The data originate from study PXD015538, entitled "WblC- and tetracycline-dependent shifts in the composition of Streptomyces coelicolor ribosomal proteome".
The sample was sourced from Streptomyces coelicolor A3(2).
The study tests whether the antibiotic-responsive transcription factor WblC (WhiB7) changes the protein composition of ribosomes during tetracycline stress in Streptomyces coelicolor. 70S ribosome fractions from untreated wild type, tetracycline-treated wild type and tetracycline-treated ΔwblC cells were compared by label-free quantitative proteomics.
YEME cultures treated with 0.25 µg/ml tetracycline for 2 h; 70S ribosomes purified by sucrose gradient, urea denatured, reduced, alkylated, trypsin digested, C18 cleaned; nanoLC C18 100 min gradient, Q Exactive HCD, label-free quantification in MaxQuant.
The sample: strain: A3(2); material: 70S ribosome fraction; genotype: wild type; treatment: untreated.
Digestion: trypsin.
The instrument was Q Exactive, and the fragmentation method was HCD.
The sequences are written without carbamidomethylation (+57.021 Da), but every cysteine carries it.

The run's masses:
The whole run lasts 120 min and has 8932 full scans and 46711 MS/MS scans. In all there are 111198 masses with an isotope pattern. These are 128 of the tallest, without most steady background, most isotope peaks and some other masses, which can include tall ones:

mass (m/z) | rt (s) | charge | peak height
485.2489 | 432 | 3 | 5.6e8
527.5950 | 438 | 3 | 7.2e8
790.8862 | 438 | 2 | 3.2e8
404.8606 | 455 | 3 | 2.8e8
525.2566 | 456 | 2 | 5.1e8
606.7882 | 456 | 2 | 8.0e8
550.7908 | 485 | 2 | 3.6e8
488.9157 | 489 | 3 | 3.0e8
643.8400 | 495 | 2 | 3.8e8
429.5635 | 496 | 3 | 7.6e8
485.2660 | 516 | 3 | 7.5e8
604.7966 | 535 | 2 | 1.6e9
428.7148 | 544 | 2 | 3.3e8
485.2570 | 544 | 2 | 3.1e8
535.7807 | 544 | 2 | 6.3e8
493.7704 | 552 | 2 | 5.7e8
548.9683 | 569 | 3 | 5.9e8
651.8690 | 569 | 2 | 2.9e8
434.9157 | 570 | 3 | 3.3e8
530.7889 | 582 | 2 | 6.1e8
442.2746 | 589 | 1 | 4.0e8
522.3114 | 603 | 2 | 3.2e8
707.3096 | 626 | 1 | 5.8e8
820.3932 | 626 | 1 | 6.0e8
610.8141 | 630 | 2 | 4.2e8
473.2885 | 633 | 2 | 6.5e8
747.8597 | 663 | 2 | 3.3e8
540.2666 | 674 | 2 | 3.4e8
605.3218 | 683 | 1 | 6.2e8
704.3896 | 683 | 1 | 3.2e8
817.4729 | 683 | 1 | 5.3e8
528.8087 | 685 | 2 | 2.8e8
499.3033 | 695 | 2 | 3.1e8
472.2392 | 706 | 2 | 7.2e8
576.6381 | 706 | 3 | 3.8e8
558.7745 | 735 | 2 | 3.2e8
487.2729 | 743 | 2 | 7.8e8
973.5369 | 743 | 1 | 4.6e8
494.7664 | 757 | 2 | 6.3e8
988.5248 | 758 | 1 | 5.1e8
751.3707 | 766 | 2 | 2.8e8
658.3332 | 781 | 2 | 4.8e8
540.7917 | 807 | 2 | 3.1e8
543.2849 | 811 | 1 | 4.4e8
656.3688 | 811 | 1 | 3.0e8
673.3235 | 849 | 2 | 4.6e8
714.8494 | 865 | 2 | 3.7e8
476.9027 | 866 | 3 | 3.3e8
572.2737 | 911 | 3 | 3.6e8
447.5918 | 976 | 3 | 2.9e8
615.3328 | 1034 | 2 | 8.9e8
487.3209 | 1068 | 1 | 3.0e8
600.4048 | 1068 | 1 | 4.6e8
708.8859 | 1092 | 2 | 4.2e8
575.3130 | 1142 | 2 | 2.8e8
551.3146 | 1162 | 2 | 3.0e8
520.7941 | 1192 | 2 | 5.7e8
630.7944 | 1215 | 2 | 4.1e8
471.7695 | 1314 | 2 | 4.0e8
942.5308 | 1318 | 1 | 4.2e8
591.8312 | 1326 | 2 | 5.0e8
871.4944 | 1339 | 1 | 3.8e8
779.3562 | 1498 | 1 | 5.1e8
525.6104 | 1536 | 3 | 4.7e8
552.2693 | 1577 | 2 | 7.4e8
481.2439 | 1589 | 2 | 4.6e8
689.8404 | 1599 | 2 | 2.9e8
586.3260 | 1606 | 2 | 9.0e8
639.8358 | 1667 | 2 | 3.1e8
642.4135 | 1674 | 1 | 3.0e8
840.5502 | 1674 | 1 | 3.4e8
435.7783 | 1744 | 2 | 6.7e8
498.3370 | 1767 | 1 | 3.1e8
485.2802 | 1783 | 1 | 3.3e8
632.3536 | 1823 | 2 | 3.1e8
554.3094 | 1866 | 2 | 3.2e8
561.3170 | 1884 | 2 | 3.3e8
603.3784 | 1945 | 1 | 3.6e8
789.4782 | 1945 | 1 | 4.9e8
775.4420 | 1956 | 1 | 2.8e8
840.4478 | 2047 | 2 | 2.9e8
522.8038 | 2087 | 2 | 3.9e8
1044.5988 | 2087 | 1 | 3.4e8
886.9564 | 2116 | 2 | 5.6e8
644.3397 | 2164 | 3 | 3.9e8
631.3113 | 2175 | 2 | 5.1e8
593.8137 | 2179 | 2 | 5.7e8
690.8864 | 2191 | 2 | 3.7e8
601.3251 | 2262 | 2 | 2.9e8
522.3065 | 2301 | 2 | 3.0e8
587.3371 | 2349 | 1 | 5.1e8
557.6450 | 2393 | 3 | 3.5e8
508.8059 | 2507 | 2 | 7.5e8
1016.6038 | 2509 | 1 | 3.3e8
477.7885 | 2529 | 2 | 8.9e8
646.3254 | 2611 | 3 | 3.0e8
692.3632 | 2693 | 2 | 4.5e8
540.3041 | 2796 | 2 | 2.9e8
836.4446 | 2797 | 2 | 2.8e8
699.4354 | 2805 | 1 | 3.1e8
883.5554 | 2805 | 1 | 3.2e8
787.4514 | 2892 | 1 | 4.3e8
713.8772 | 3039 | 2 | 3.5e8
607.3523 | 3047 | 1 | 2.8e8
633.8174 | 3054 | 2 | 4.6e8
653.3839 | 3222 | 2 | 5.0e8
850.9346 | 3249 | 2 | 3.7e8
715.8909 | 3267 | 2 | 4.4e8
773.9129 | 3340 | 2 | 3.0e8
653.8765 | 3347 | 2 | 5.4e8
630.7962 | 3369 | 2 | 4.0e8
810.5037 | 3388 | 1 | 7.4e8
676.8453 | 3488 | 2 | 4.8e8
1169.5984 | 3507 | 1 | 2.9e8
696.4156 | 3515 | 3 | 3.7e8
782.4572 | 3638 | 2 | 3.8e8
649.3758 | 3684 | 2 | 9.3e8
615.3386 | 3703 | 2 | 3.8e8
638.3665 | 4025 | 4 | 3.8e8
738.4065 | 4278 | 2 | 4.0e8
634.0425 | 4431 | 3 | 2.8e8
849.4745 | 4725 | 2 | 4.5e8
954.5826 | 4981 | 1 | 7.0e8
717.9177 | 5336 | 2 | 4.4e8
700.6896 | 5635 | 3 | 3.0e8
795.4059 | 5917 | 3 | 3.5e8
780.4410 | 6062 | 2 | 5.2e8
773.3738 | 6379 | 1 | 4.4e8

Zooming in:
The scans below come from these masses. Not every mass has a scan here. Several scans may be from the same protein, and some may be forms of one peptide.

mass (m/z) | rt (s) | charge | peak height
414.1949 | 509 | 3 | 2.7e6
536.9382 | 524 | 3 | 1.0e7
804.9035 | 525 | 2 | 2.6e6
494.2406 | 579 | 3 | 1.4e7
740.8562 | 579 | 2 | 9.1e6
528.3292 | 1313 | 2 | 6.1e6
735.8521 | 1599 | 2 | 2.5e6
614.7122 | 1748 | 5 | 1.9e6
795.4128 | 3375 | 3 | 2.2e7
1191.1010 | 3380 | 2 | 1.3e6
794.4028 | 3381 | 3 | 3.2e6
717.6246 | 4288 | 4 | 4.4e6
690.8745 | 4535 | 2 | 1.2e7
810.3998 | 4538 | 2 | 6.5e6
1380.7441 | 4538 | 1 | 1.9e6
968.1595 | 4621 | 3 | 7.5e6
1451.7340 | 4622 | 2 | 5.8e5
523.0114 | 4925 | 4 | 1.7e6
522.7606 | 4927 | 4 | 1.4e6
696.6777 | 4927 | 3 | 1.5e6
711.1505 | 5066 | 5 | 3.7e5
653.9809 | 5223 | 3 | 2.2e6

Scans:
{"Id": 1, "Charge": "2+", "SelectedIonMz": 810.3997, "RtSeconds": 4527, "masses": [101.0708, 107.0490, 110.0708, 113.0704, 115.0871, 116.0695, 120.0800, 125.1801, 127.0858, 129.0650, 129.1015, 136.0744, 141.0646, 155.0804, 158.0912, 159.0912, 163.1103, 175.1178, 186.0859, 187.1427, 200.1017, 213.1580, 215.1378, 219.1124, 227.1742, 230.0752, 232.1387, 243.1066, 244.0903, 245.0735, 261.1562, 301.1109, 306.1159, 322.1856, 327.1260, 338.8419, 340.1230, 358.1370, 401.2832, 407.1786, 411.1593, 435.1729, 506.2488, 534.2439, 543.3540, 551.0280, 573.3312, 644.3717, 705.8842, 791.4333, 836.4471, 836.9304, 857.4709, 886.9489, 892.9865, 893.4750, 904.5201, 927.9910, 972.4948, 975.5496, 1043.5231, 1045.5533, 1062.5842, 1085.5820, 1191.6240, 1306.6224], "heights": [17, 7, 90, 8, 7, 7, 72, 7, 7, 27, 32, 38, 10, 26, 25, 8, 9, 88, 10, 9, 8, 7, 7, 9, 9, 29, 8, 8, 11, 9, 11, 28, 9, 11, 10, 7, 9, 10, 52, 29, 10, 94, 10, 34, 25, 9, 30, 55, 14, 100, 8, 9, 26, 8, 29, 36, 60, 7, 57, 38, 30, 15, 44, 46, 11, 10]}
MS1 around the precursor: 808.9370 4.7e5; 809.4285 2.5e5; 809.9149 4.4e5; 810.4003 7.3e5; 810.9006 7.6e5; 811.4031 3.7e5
First choice: AGAGGDESALFAGDLLR
Reliability: high
Lower-ranked matches: n/a
Annotation: a2 (101.07), imm F (120.08), b2 (129.07), y1-NH3 (158.09), y1 (175.12), GAG internal (186.09), b3 (200.10), FA internal (219.11), LL internal (227.17), GGD internal (230.08), GAGG internal (243.11), AGD internal (244.09), DE internal (245.07), LF internal (261.16), AGGD internal (301.11), y3 (401.28), b6-H2O (411.16), y5 (573.33), y6 (644.37), y7 (791.43), y8 (904.52), y9 (975.55), y10-NH3 (1045.55), y10 (1062.58), y11 (1191.62)

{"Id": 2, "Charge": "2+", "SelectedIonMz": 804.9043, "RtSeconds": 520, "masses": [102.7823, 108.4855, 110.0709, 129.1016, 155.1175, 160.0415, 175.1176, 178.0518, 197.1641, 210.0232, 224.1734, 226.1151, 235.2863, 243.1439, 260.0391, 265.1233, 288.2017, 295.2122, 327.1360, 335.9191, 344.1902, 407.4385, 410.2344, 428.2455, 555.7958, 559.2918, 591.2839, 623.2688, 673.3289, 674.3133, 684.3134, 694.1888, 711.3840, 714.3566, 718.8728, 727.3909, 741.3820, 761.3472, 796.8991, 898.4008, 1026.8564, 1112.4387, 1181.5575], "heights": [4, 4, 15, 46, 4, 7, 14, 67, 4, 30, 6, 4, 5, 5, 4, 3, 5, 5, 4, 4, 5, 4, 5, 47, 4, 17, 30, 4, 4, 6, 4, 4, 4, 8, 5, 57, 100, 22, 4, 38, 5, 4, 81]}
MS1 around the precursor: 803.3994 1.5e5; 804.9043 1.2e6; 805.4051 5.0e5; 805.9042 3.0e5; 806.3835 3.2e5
First choice: KLADPSVHSDQANAR
Reliability: high
Lower-ranked matches: n/a
Annotation: imm H (110.07), y1 (175.12), b2-H2O (224.17), b3-H2O (295.21), b4-H2O (410.23), b4 (428.25), y5 (559.29), y11++ (591.28), PSVHSD internal (623.27), b13-H2O++ (673.33), y6 (674.31), y13++ (684.31), y7 (761.35), y8 (898.40), y11 (1181.56)

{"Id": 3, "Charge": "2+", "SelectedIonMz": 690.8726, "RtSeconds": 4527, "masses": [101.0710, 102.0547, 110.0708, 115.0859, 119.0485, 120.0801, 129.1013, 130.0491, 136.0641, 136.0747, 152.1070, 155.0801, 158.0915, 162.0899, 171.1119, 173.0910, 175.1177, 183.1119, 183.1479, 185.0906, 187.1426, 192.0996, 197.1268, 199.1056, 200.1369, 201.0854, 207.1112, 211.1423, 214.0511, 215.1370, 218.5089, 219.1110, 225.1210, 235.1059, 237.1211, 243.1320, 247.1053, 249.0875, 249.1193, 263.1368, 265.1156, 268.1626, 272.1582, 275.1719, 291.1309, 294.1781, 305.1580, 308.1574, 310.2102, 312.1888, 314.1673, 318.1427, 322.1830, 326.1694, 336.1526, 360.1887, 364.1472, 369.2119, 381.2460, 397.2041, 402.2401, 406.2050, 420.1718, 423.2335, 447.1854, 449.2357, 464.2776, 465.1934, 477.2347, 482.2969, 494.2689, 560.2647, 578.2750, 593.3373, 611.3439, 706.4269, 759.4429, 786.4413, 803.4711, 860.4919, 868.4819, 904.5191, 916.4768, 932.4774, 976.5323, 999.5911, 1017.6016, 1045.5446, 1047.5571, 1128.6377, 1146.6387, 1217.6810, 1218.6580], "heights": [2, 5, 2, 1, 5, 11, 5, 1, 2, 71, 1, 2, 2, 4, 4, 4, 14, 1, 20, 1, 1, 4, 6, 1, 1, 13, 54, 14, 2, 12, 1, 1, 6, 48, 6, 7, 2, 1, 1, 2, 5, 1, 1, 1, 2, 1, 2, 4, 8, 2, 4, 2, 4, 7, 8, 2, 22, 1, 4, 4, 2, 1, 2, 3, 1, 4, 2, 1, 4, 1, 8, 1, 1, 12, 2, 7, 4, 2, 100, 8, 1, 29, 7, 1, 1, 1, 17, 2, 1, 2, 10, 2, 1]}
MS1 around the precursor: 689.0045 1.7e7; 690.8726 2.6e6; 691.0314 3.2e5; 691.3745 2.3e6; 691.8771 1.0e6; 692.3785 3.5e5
First choice: YAELTPIVATFR
Reliability: fairly high
Lower-ranked matches: n/a
Annotation: imm E (102.05), imm F (120.08), imm Y (136.07), AT-H2O internal (155.08), y1-NH3 (158.09), VA internal (171.11), AT internal (173.09), y1 (175.12), PI-CO internal (183.15), LT-CO internal (187.14), LT-H2O internal (197.13), TP internal (199.11), AE internal (201.09), a2 (207.11), PI internal (211.14), LT internal (215.14), EL-H2O internal (225.12), b2 (235.11), EL internal (243.13), TF internal (249.12), VAT internal (272.16), LTP-H2O internal (294.18), y2-NH3 (305.16), PIV internal (310.21), LTP internal (312.19), AEL internal (314.17), y2 (322.18), a3 (336.15), b3 (364.15), PIVA internal (381.25), y7++ (402.24), y3-NH3 (406.21), y3 (423.23), a4 (449.24), b4 (477.23), PIVAT internal (482.30), y4 (494.27), b5-H2O (560.26), b5 (578.28), y5 (593.34), y6 (706.43), y7-NH3 (786.44), y7 (803.47), y8 (904.52), y9-H2O (999.59), y9 (1017.60), y10-H2O (1128.64), y10 (1146.64), y11 (1217.68)

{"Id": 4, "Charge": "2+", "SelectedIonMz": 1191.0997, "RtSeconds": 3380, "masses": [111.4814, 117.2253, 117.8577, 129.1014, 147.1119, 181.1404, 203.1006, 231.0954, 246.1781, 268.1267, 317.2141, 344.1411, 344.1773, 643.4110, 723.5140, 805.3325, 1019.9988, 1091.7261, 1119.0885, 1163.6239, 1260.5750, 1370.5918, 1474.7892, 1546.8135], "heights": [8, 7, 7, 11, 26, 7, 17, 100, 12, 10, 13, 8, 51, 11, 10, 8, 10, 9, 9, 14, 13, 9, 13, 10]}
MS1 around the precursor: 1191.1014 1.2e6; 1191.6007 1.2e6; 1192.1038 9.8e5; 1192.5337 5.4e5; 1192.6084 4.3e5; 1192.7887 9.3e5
First choice: TEIIDSTESELGGYKDVQVAVK
Reliability: fairly high
Lower-ranked matches: n/a
Annotation: y1-H2O (129.10), y1 (147.11), a2 (203.10), b2 (231.10), y2 (246.18), y3 (317.21), b3 (344.18), y6 (643.41), y11 (1163.62), y14-H2O (1474.79)

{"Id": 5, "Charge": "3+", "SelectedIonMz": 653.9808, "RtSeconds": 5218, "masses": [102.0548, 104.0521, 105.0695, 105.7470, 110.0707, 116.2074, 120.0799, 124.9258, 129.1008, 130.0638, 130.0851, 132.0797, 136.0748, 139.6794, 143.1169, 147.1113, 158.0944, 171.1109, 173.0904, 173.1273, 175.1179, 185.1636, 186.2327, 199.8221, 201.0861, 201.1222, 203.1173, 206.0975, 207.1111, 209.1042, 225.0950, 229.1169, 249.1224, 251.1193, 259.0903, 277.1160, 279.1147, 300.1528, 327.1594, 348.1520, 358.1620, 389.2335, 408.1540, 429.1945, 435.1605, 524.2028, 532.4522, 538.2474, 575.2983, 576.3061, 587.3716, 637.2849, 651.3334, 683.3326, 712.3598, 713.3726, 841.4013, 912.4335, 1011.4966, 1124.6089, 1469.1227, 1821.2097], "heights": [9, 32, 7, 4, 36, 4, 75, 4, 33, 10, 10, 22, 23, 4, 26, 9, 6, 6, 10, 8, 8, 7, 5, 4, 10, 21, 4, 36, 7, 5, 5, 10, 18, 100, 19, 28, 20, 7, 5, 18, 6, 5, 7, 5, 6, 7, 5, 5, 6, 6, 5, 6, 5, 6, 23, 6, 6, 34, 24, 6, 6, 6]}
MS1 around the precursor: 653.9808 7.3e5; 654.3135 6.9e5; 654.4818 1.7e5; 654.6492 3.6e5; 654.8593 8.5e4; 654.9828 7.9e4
First choice: MFEAVEELVAEHADLEK
Reliability: high
Lower-ranked matches: n/a
Annotation: imm E (102.05), imm M (104.05), imm H (110.07), imm F (120.08), y1-H2O (129.10), y1-NH3 (130.09), AV-CO internal (143.12), y1 (147.11), AV internal (171.11), EA-CO internal (173.09), EA internal (201.09), VE-CO internal (201.12), VE internal (229.12), FE-CO internal (249.12), a2 (251.12), EE internal (259.09), FE internal (277.12), b2 (279.11), EAV internal (300.15), FEA internal (348.15), y3 (389.23), b3 (408.15), EAVE internal (429.19), y5 (575.30), y12-NH3++ (683.33), y6 (712.36), y7 (841.40), y8 (912.43), y9 (1011.50), y10 (1124.61)

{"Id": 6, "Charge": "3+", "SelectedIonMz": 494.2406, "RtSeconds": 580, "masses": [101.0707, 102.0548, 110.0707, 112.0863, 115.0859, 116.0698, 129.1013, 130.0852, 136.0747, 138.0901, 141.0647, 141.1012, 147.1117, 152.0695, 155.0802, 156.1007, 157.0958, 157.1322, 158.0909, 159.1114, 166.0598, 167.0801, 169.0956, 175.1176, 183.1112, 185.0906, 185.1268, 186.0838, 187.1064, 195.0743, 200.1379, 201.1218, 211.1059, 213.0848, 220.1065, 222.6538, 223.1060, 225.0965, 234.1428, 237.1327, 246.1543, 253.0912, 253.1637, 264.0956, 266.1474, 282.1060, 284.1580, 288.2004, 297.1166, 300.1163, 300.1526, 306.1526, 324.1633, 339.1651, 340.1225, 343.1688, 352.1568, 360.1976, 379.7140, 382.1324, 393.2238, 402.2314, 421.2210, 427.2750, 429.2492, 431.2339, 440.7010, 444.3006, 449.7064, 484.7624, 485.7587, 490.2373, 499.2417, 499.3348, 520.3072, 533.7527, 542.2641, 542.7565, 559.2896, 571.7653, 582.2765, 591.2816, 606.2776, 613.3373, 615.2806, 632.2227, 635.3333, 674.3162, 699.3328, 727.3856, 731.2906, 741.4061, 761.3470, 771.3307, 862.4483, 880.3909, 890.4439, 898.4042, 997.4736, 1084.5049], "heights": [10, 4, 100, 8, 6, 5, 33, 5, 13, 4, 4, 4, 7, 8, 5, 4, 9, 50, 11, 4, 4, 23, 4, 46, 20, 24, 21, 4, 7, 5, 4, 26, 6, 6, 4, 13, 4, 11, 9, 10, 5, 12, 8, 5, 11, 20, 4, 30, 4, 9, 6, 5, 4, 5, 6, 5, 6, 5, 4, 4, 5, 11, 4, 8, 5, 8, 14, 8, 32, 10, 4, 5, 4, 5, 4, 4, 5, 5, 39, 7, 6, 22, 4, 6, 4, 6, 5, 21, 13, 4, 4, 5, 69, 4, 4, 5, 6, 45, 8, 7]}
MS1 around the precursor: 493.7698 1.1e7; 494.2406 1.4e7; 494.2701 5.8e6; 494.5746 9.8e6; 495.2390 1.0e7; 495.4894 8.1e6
Relative to scan 2, this peptide measures about 128.09 Da lighter. Recurring here: that scan's y1, y5, y6, y7, y8 and y11++. Moved by the same mass: that scan's b4 to 300.15 (b3 here).
First choice: LADPSVHSDQANAR
Reliability: high
Lower-ranked matches: n/a
Annotation: imm Q (101.07), imm H (110.07), imm R-NH3 (112.09), PS-CO internal (157.10), a2 (157.13), y1-NH3 (158.09), SV-CO internal (159.11), PS-H2O internal (167.08), SV-H2O internal (169.10), y1 (175.12), PS internal (185.09), b2 (185.13), AN internal (186.08), SV internal (187.11), DP internal (213.08), HS internal (225.10), VH internal (237.13), y2 (246.15), PSV-H2O internal (266.15), DPS-H2O internal (282.11), PSV internal (284.16), DPS internal (300.12), b3 (300.15), SVH-H2O internal (306.15), SVH internal (324.16), HSD internal (340.12), y3-NH3 (343.17), y3 (360.20), y4 (431.23), y8-H2O++ (440.70), y8++ (449.71), y9-H2O++ (490.24), y9++ (499.24), y10-H2O++ (533.75), y5-NH3 (542.26), y10++ (542.76), y5 (559.29), y11-H2O++ (582.28), y11++ (591.28), y6 (674.32), y7 (761.35), y8-H2O (880.39), y8 (898.40), y9 (997.47), y10 (1084.50)

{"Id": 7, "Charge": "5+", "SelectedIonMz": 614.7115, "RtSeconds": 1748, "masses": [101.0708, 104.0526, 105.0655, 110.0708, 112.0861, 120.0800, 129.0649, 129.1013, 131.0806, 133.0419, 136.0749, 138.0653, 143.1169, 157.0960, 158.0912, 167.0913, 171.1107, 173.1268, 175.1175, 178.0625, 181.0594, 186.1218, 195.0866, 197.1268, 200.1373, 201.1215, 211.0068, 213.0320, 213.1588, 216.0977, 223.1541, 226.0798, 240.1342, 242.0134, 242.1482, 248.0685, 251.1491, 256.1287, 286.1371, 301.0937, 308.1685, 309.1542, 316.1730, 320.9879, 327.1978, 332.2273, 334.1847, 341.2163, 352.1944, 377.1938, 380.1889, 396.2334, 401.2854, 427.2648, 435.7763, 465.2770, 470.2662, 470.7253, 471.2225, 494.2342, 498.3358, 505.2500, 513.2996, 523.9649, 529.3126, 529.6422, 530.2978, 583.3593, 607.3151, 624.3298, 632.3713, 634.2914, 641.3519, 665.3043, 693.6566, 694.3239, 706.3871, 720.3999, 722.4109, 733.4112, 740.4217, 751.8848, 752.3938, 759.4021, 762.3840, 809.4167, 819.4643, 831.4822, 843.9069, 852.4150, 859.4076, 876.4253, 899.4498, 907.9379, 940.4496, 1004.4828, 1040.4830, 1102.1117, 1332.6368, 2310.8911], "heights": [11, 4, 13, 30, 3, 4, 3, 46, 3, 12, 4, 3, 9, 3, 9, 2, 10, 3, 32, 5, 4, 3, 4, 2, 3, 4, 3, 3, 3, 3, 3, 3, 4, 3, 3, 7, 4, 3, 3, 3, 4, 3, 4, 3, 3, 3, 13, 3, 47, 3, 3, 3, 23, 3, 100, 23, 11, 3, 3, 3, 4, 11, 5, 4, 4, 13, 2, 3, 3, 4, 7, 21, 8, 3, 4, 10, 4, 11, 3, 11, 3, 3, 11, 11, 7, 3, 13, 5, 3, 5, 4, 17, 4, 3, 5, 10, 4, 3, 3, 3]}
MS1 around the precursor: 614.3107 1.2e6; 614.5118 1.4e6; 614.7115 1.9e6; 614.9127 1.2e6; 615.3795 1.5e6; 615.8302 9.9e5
First choice: ITHIPTGVVASCQNEKSQLQNKEQAMR via the M+2 peak
Reliability: fairly high
Lower-ranked matches: n/a
Annotation: imm Q (101.07), imm M (104.05), imm H (110.07), imm R-NH3 (112.09), imm C(cam) (133.04), y1-NH3 (158.09), y1 (175.12), b2-H2O (197.13), PTG internal (256.13), GVVA internal (327.20), b3-H2O (334.18), b3 (352.19), y3 (377.19), b4 (465.28), y8-NH3++ (494.23), y4 (505.25), y5 (634.29), y17+++ (693.66), b7 (720.40), y6 (762.38), b8 (819.46), y14-NH3++ (843.91), y14++ (852.42), y7-NH3 (859.41), y7 (876.43), y15-NH3++ (907.94), y8 (1004.48)

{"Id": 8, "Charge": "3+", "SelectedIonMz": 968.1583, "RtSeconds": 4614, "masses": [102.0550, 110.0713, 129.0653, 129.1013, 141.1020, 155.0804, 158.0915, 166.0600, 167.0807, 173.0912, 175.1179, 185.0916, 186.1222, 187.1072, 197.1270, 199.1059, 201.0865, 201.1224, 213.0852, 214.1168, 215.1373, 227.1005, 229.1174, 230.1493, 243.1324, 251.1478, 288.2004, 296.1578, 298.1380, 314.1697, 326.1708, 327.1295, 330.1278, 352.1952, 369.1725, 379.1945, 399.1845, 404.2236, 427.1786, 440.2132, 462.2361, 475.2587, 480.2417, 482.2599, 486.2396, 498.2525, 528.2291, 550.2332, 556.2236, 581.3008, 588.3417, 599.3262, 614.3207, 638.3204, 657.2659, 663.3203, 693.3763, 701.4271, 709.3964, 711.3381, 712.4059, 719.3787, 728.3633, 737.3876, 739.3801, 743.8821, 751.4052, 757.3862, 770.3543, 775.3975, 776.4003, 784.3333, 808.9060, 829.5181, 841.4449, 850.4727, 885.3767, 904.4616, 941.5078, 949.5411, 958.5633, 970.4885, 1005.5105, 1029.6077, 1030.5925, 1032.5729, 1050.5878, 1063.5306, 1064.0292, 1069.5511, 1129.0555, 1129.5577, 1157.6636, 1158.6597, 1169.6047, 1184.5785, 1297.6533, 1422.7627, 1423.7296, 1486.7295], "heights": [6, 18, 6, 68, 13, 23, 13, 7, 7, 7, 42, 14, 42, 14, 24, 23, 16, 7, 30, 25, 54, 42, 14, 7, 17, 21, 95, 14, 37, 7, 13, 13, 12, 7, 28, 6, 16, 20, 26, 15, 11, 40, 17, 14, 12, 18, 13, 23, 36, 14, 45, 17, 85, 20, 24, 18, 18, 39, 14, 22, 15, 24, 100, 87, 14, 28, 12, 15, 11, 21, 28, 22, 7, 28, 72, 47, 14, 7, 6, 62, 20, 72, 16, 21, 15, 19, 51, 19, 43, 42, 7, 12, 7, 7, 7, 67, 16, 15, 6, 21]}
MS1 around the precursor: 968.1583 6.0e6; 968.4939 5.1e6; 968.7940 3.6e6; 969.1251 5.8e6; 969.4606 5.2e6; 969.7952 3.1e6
First choice: IHTSAAGVLVTPEAEEIDVEINPNDLR
Reliability: high
Lower-ranked matches: n/a
Annotation: imm E (102.06), imm H (110.07), AG internal (129.07), y1-NH3 (158.09), EA-CO internal (173.09), y1 (175.12), TP internal (199.11), EA internal (201.09), VT internal (201.12), EI-CO internal (215.14), PE internal (227.10), ID internal (229.12), EI internal (243.13), b2 (251.15), y2 (288.20), PEA internal (298.14), PND internal (327.13), EAE internal (330.13), b3 (352.20), TPEA internal (399.18), PEAE internal (427.18), PNDL internal (440.21), PEAEE internal (556.22), b6 (581.30), y5 (614.32), b7 (638.32), a8 (709.40), y6-NH3 (711.34), b8-H2O (719.38), y6 (728.36), b8 (737.39), y7 (841.44), b9 (850.47), b10 (949.54), y8 (970.49), b11-H2O (1032.57), b11 (1050.59), y9 (1069.55), y10 (1184.58), y11 (1297.65)

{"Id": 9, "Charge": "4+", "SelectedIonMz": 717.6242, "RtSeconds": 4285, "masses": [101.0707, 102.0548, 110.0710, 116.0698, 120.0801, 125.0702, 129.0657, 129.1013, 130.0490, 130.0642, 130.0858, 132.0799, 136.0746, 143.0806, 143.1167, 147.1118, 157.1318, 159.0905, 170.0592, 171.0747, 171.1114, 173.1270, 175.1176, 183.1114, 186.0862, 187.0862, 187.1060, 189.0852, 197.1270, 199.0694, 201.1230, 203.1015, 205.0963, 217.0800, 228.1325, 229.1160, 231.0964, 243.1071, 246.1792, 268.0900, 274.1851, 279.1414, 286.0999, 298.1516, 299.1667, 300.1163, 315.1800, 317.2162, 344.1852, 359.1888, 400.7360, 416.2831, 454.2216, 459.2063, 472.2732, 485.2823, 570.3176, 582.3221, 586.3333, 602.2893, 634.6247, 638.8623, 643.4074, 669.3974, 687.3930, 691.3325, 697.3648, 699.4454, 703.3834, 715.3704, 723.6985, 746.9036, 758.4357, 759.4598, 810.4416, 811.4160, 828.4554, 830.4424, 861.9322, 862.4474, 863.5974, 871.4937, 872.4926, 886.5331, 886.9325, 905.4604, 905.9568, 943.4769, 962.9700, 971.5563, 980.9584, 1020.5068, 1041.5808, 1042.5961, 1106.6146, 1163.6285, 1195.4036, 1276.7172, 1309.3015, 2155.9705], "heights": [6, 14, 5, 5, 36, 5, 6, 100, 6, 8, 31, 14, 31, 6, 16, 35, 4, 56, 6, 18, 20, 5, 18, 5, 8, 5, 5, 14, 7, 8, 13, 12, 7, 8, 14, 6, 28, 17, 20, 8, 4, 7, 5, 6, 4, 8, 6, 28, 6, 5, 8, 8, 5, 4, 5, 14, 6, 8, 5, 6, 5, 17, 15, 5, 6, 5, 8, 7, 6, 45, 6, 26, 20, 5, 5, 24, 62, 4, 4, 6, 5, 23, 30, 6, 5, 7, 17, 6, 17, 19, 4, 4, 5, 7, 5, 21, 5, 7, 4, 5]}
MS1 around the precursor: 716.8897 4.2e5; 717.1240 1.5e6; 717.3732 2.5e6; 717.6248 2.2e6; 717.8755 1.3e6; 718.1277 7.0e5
First choice: IGWKTEIIDSTESELGGYKDVQVAVK via the M+2 peak
Reliability: high
Lower-ranked matches: n/a
Annotation: imm Q (101.07), imm E (102.05), y1-H2O (129.10), y1-NH3 (130.09), imm Y (136.07), a2 (143.12), y1 (147.11), imm W (159.09), ST-H2O internal (171.07), b2 (171.11), ST internal (189.09), ES-H2O internal (199.07), ID-CO internal (201.12), TE-CO internal (203.10), ES internal (217.08), VQ internal (228.13), ID internal (229.12), TE internal (231.10), y2 (246.18), QVA internal (299.17), WK internal (315.18), y3 (317.22), KTE internal (359.19), y4 (416.28), ESEL internal (459.21), KTEI internal (472.27), b4 (485.28), y11++ (582.32), b5 (586.33), y12++ (638.86), y6 (643.41), b6-H2O (697.36), y13++ (703.38), b6 (715.37), y14++ (746.90), y7 (758.44), b7-H2O (810.44), y15++ (811.42), b7 (828.46), y16++ (861.93), y8 (886.53), y17++ (905.46), y17++ M+1 (905.96), y18++ (962.97), y10 (1106.61), y11 (1163.63), y12 (1276.72)

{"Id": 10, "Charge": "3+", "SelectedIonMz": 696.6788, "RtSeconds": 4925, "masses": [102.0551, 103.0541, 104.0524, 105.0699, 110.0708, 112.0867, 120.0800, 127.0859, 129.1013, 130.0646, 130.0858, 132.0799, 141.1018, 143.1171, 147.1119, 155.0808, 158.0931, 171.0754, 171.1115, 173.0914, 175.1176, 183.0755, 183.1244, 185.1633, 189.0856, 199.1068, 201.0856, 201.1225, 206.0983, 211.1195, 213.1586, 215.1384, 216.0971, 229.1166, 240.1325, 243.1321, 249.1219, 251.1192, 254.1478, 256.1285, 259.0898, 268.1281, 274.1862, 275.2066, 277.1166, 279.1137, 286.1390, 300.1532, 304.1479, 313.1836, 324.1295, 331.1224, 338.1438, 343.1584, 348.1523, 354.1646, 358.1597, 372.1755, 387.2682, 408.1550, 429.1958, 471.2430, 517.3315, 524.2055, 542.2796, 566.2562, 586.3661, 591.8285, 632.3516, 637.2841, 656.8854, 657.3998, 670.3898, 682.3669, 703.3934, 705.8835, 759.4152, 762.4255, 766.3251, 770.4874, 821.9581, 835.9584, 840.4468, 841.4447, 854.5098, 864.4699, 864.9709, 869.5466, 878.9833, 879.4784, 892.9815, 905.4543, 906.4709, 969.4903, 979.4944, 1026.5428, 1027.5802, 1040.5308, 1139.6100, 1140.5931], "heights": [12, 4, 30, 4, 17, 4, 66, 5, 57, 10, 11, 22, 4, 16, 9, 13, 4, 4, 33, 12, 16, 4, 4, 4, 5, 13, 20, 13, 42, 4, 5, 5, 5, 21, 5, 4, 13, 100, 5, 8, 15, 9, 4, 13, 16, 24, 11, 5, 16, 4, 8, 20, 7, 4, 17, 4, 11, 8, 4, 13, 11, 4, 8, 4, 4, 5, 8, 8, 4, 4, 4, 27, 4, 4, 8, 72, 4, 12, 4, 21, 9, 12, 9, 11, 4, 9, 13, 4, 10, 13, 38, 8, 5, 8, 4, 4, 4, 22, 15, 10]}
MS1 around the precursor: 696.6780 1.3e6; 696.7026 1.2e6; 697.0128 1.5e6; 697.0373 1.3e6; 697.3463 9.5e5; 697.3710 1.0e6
Against scan 5, this peptide measures about 128.09 Da heavier. Shared peaks include scan 5's b2, b3 and y1. Shifted by that mass: scan 5's y3 to 517.33 (y4 here), y5 to 703.39 (y6 here), y6 to 840.45 (y7 here), y7 to 969.49 (y8 here), y8 to 1040.53 (y9 here).
First choice: MFEAVEELVAEHADLEKK
Reliability: high
Lower-ranked matches: n/a
Annotation: imm E (102.06), imm M (104.05), imm H (110.07), imm F (120.08), y1-H2O (129.10), y1-NH3 (130.09), y1 (147.11), a2 (251.12), y2 (275.21), b2 (279.11), EAV internal (300.15), HAD internal (324.13), AEH internal (338.14), FEA internal (348.15), EEL-H2O internal (354.16), VEE internal (358.16), EEL internal (372.18), b3 (408.16), EAVE internal (429.20), VEEL internal (471.24), y4 (517.33), y5 (632.35), y12-H2O++ (682.37), y6 (703.39), y7 (840.45), y16++ (905.45), y8 (969.49), y9 (1040.53), y10 (1139.61)

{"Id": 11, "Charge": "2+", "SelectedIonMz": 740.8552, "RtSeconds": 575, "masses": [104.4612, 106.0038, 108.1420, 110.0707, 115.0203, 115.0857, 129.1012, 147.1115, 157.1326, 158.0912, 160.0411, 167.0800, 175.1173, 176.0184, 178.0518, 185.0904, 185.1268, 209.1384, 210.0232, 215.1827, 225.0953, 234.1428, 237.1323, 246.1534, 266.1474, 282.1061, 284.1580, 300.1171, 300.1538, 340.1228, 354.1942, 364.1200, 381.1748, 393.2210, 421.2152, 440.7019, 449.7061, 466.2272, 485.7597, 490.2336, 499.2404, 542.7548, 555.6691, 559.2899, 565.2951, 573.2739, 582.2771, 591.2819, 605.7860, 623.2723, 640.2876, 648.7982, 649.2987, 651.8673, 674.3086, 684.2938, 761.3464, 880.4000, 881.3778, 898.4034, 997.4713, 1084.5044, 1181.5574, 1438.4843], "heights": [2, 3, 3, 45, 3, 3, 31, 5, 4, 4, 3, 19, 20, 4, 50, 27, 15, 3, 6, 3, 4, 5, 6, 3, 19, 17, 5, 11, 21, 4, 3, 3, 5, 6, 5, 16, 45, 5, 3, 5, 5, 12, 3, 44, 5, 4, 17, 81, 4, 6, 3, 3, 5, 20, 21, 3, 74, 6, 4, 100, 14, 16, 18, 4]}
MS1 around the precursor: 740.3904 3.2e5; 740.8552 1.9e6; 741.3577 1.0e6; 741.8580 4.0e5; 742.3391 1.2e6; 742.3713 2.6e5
Same neutral mass as scan 6, in a different charge state and at about the same time. The peaks in common include that scan's y7, y8, y8++, y9, y9++, y10, y10++ and y11++.
First choice: LADPSVHSDQANAR
Reliability: high
Lower-ranked matches: n/a
Annotation: imm H (110.07), a2 (157.13), y1-NH3 (158.09), PS-H2O internal (167.08), y1 (175.12), PS internal (185.09), b2 (185.13), VH-CO internal (209.14), HS internal (225.10), VH internal (237.13), y2 (246.15), PSV-H2O internal (266.15), DPS-H2O internal (282.11), PSV internal (284.16), DPS internal (300.12), b3 (300.15), HSD internal (340.12), y7++ (381.17), PSVH internal (421.22), y8-H2O++ (440.70), y8++ (449.71), b5-H2O (466.23), y9-H2O++ (490.23), y9++ (499.24), y10++ (542.75), y5 (559.29), b6-H2O (565.30), y11-H2O++ (582.28), y11++ (591.28), PSVHSD internal (623.27), y12-NH3++ (640.29), y12++ (648.80), y12++ M+1 (649.30), y7 (761.35), y8-H2O (880.40), y8-NH3 (881.38), y8 (898.40), y9 (997.47), y10 (1084.50), y11 (1181.56)

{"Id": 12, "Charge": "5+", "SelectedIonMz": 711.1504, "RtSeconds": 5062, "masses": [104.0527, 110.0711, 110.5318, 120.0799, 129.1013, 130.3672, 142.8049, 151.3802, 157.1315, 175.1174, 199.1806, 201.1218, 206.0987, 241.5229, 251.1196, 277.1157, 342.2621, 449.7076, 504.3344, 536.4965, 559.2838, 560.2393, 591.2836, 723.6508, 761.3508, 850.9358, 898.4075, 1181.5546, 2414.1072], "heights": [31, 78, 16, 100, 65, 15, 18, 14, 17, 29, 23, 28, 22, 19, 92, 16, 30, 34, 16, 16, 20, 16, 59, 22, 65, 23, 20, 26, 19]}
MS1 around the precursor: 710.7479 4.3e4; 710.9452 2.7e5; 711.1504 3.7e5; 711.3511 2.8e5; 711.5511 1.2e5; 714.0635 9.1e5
First choice: MFEAVEELVAEHADLEKKLADPSVHSDQANAR via the M+2 peak
Reliability: low
Lower-ranked matches: n/a
Annotation: imm M (104.05), imm H (110.07), imm F (120.08), y1 (175.12), a2 (251.12), FE internal (277.12), y8++ (449.71), y5 (559.28), y11++ (591.28), y7 (761.35), y8 (898.41), y11 (1181.55)

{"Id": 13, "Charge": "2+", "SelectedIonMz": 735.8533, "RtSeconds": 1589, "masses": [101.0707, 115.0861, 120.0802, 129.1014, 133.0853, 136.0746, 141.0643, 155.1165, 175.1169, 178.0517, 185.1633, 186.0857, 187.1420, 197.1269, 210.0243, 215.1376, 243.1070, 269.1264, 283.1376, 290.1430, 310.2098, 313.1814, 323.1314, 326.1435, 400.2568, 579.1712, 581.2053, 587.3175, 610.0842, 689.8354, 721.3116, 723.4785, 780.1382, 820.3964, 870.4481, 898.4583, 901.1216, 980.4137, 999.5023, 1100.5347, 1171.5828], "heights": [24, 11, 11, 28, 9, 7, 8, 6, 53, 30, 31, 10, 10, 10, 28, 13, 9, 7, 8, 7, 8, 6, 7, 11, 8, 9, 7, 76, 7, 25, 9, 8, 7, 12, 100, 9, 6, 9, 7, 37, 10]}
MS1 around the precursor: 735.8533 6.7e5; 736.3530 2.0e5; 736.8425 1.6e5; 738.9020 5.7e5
First choice: GGQGATEPGQGVWAR
Reliability: fairly high
Lower-ranked matches: n/a
Annotation: imm Q (101.07), y1 (175.12), b3 (243.11), PGQ internal (283.14), y8 (870.45), y9 (999.50), y10 (1100.53), y11 (1171.58)

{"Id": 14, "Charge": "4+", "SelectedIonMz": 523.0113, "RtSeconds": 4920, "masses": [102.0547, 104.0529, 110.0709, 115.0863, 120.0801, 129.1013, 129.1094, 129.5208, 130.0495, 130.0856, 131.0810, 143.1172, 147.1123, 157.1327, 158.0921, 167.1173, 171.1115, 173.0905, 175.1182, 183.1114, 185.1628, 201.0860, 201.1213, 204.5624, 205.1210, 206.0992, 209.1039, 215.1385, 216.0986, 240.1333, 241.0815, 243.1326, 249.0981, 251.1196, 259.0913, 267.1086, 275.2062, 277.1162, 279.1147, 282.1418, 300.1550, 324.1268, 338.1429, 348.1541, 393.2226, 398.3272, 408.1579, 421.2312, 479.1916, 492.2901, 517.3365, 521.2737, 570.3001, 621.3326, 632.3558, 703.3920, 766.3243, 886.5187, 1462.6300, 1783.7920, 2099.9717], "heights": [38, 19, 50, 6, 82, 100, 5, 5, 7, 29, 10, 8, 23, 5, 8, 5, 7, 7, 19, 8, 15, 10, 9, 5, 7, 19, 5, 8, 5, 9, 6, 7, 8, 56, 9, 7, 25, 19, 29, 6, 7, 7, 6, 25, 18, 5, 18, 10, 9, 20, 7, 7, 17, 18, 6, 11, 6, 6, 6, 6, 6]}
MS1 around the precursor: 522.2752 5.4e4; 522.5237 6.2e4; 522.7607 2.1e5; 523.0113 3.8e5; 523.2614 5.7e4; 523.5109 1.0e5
First choice: MFEAVEELVAEHADLEKK via the M+1 peak
Reliability: high
Lower-ranked matches: n/a
Annotation: imm E (102.05), imm M (104.05), imm H (110.07), imm F (120.08), y1-H2O (129.10), y1-NH3 (130.09), AV-CO internal (143.12), y1 (147.11), AV internal (171.11), EA-CO internal (173.09), EA internal (201.09), HA internal (209.10), EL-CO internal (215.14), EE-H2O internal (241.08), EL internal (243.13), EH-H2O internal (249.10), a2 (251.12), EE internal (259.09), EH internal (267.11), y2 (275.21), FE internal (277.12), b2 (279.11), EAV-H2O internal (282.14), EAV internal (300.16), HAD internal (324.13), AEH internal (338.14), FEA internal (348.15), b3 (408.16), b4 (479.19), y4 (517.34), y10++ (570.30), y5 (632.36), y6 (703.39)

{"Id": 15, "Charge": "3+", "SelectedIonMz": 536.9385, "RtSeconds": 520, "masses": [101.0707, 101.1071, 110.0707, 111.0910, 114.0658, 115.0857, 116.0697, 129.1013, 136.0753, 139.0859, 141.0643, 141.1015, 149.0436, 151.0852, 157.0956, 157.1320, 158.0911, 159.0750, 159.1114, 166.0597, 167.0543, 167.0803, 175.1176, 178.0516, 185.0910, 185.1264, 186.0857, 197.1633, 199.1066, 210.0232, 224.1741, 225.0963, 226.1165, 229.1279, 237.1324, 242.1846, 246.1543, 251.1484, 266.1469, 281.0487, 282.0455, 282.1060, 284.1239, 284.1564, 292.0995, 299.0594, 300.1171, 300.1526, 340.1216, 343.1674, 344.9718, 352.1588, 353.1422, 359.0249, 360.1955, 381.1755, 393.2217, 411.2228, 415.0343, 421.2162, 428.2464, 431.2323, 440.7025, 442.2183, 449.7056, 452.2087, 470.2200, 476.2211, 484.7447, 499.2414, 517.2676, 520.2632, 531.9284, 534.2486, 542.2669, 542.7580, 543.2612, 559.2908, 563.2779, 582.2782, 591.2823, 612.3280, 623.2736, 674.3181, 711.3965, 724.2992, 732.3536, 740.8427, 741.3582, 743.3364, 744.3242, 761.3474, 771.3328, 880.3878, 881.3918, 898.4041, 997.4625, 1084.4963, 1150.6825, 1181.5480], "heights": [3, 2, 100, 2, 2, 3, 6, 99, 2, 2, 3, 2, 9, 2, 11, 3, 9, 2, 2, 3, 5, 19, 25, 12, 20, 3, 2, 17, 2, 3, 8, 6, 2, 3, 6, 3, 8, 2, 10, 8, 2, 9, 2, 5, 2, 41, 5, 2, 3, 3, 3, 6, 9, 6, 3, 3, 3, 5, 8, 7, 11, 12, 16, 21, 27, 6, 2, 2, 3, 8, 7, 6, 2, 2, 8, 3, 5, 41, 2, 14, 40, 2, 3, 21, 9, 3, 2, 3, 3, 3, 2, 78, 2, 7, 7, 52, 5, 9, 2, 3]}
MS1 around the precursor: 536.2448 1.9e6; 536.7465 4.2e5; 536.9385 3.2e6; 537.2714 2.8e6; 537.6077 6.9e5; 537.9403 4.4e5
The same neutral mass as scan 2, in a different charge state and at about the same time. Shared peaks include that scan's b4, y1, y5, y6, y7, y8, y11 and y11++.
First choice: KLADPSVHSDQANAR
Reliability: high
Lower-ranked matches: n/a
Annotation: imm Q (101.07), a1 (101.11), imm H (110.07), PS-CO internal (157.10), LA-CO internal (157.13), y1-NH3 (158.09), PS-H2O internal (167.08), y1 (175.12), PS internal (185.09), LA internal (185.13), AN internal (186.09), b2-H2O (224.17), HS internal (225.10), y2-NH3 (229.13), VH internal (237.13), b2 (242.18), y2 (246.15), PSV-H2O internal (266.15), DPS-H2O internal (282.11), ADP internal (284.12), PSV internal (284.16), DPS internal (300.12), LAD internal (300.15), HSD internal (340.12), y3-NH3 (343.17), y3 (360.20), y7++ (381.18), b4-NH3 (411.22), PSVH internal (421.22), b4 (428.25), y4 (431.23), y8-H2O++ (440.70), y8++ (449.71), y9++ (499.24), y10-NH3++ (534.25), y5-NH3 (542.27), y10++ (542.76), y5 (559.29), y11-H2O++ (582.28), y11++ (591.28), b6 (612.33), PSVHSD internal (623.27), y6 (674.32), b7 (711.40), y7-H2O (743.34), y7-NH3 (744.32), y7 (761.35), y8-H2O (880.39), y8-H2O M+1 (881.39), y8 (898.40), y9 (997.46), y10 (1084.50), y11 (1181.55)

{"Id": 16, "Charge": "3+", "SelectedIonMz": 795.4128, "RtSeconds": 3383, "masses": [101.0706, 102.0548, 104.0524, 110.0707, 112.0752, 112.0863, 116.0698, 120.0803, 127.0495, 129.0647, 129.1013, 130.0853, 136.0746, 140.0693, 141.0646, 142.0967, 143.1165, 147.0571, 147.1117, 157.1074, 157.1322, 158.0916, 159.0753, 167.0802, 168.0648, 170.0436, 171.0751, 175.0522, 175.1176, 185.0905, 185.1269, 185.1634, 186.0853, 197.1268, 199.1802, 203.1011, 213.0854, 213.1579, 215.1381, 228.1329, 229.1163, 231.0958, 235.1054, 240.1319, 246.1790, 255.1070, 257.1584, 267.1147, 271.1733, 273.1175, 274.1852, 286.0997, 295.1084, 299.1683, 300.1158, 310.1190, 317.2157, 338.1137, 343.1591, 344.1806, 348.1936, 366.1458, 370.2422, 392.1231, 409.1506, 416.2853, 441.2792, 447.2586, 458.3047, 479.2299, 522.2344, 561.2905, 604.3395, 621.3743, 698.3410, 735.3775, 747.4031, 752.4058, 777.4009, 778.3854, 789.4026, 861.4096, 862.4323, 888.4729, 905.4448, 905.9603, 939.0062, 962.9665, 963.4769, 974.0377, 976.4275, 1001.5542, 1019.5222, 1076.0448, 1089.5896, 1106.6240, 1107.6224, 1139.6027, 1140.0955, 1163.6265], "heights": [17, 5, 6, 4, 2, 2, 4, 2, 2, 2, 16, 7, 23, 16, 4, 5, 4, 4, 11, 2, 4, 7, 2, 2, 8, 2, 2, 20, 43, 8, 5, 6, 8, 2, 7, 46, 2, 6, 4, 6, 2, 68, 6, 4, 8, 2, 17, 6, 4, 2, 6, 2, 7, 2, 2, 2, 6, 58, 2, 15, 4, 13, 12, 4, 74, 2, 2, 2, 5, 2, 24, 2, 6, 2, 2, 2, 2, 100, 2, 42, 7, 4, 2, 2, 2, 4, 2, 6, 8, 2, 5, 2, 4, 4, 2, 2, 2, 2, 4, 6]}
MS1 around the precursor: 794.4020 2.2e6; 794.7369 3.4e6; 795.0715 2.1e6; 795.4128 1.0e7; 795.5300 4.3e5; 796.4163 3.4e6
First choice: TEIIDSTESELGGYKDVQVAVK via the M+3 peak
Reliability: fairly high
Lower-ranked matches: n/a
Annotation: imm Q (101.07), imm E (102.05), y1-H2O (129.10), y1-NH3 (130.09), imm Y (136.07), y1 (147.11), a2 (203.10), b2-H2O (213.09), LGG internal (228.13), b2 (231.10), y2 (246.18), QVA internal (299.17), y3 (317.22), DVQ internal (343.16), b3 (344.18), y4 (416.29), y17++ (905.44), y18++ (962.97), y18++ M+1 (963.48), b9 (976.43), y19++ (1019.52), y20++ (1076.04), y10-NH3 (1089.59), y10 (1106.62), y10 M+1 (1107.62), y11 (1163.63)

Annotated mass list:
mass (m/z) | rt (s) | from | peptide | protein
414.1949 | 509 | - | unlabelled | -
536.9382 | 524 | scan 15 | KLADPSVHSDQANAR | prfA
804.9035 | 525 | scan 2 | KLADPSVHSDQANAR | prfA
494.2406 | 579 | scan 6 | LADPSVHSDQANAR | prfA
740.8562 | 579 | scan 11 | LADPSVHSDQANAR | prfA
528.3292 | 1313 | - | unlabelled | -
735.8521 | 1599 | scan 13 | GGQGATEPGQGVWAR | prfA
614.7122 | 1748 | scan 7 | ITHIPTGVVASCQNEKSQLQNKEQAMR via the M+2 peak | prfA
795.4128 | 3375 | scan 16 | TEIIDSTESELGGYKDVQVAVK via the M+3 peak | prfA
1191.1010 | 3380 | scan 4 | TEIIDSTESELGGYKDVQVAVK | prfA
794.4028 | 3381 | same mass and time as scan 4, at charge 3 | TEIIDSTESELGGYKDVQVAVK | prfA
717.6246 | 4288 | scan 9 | IGWKTEIIDSTESELGGYKDVQVAVK via the M+2 peak | prfA
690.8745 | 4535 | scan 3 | YAELTPIVATFR | prfA
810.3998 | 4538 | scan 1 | AGAGGDESALFAGDLLR | prfA
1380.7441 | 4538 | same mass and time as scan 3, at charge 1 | YAELTPIVATFR | prfA
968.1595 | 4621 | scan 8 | IHTSAAGVLVTPEAEEIDVEINPNDLR | prfA
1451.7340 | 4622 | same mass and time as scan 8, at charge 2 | IHTSAAGVLVTPEAEEIDVEINPNDLR | prfA
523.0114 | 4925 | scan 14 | MFEAVEELVAEHADLEKK via the M+1 peak | prfA
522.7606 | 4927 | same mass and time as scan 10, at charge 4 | MFEAVEELVAEHADLEKK | prfA
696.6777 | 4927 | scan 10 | MFEAVEELVAEHADLEKK | prfA
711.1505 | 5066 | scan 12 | MFEAVEELVAEHADLEKKLADPSVHSDQANAR via the M+2 peak (uncertain) | prfA, if the peptide is right
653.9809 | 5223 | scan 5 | MFEAVEELVAEHADLEK | prfA

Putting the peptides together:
- Scans 1, 2, 3, 4, 5, 6, 7, 8, 9, 10, 11, 13, 14, 15 and 16: 11 peptides of Peptide chain release factor 1 (prfA, Q9K4E4). These scans cover residues 1-32, 38-49, 110-126, 135-160, 163-177, 199-225 and 248-274 of its 358 residues. Scan 12 may belong here too.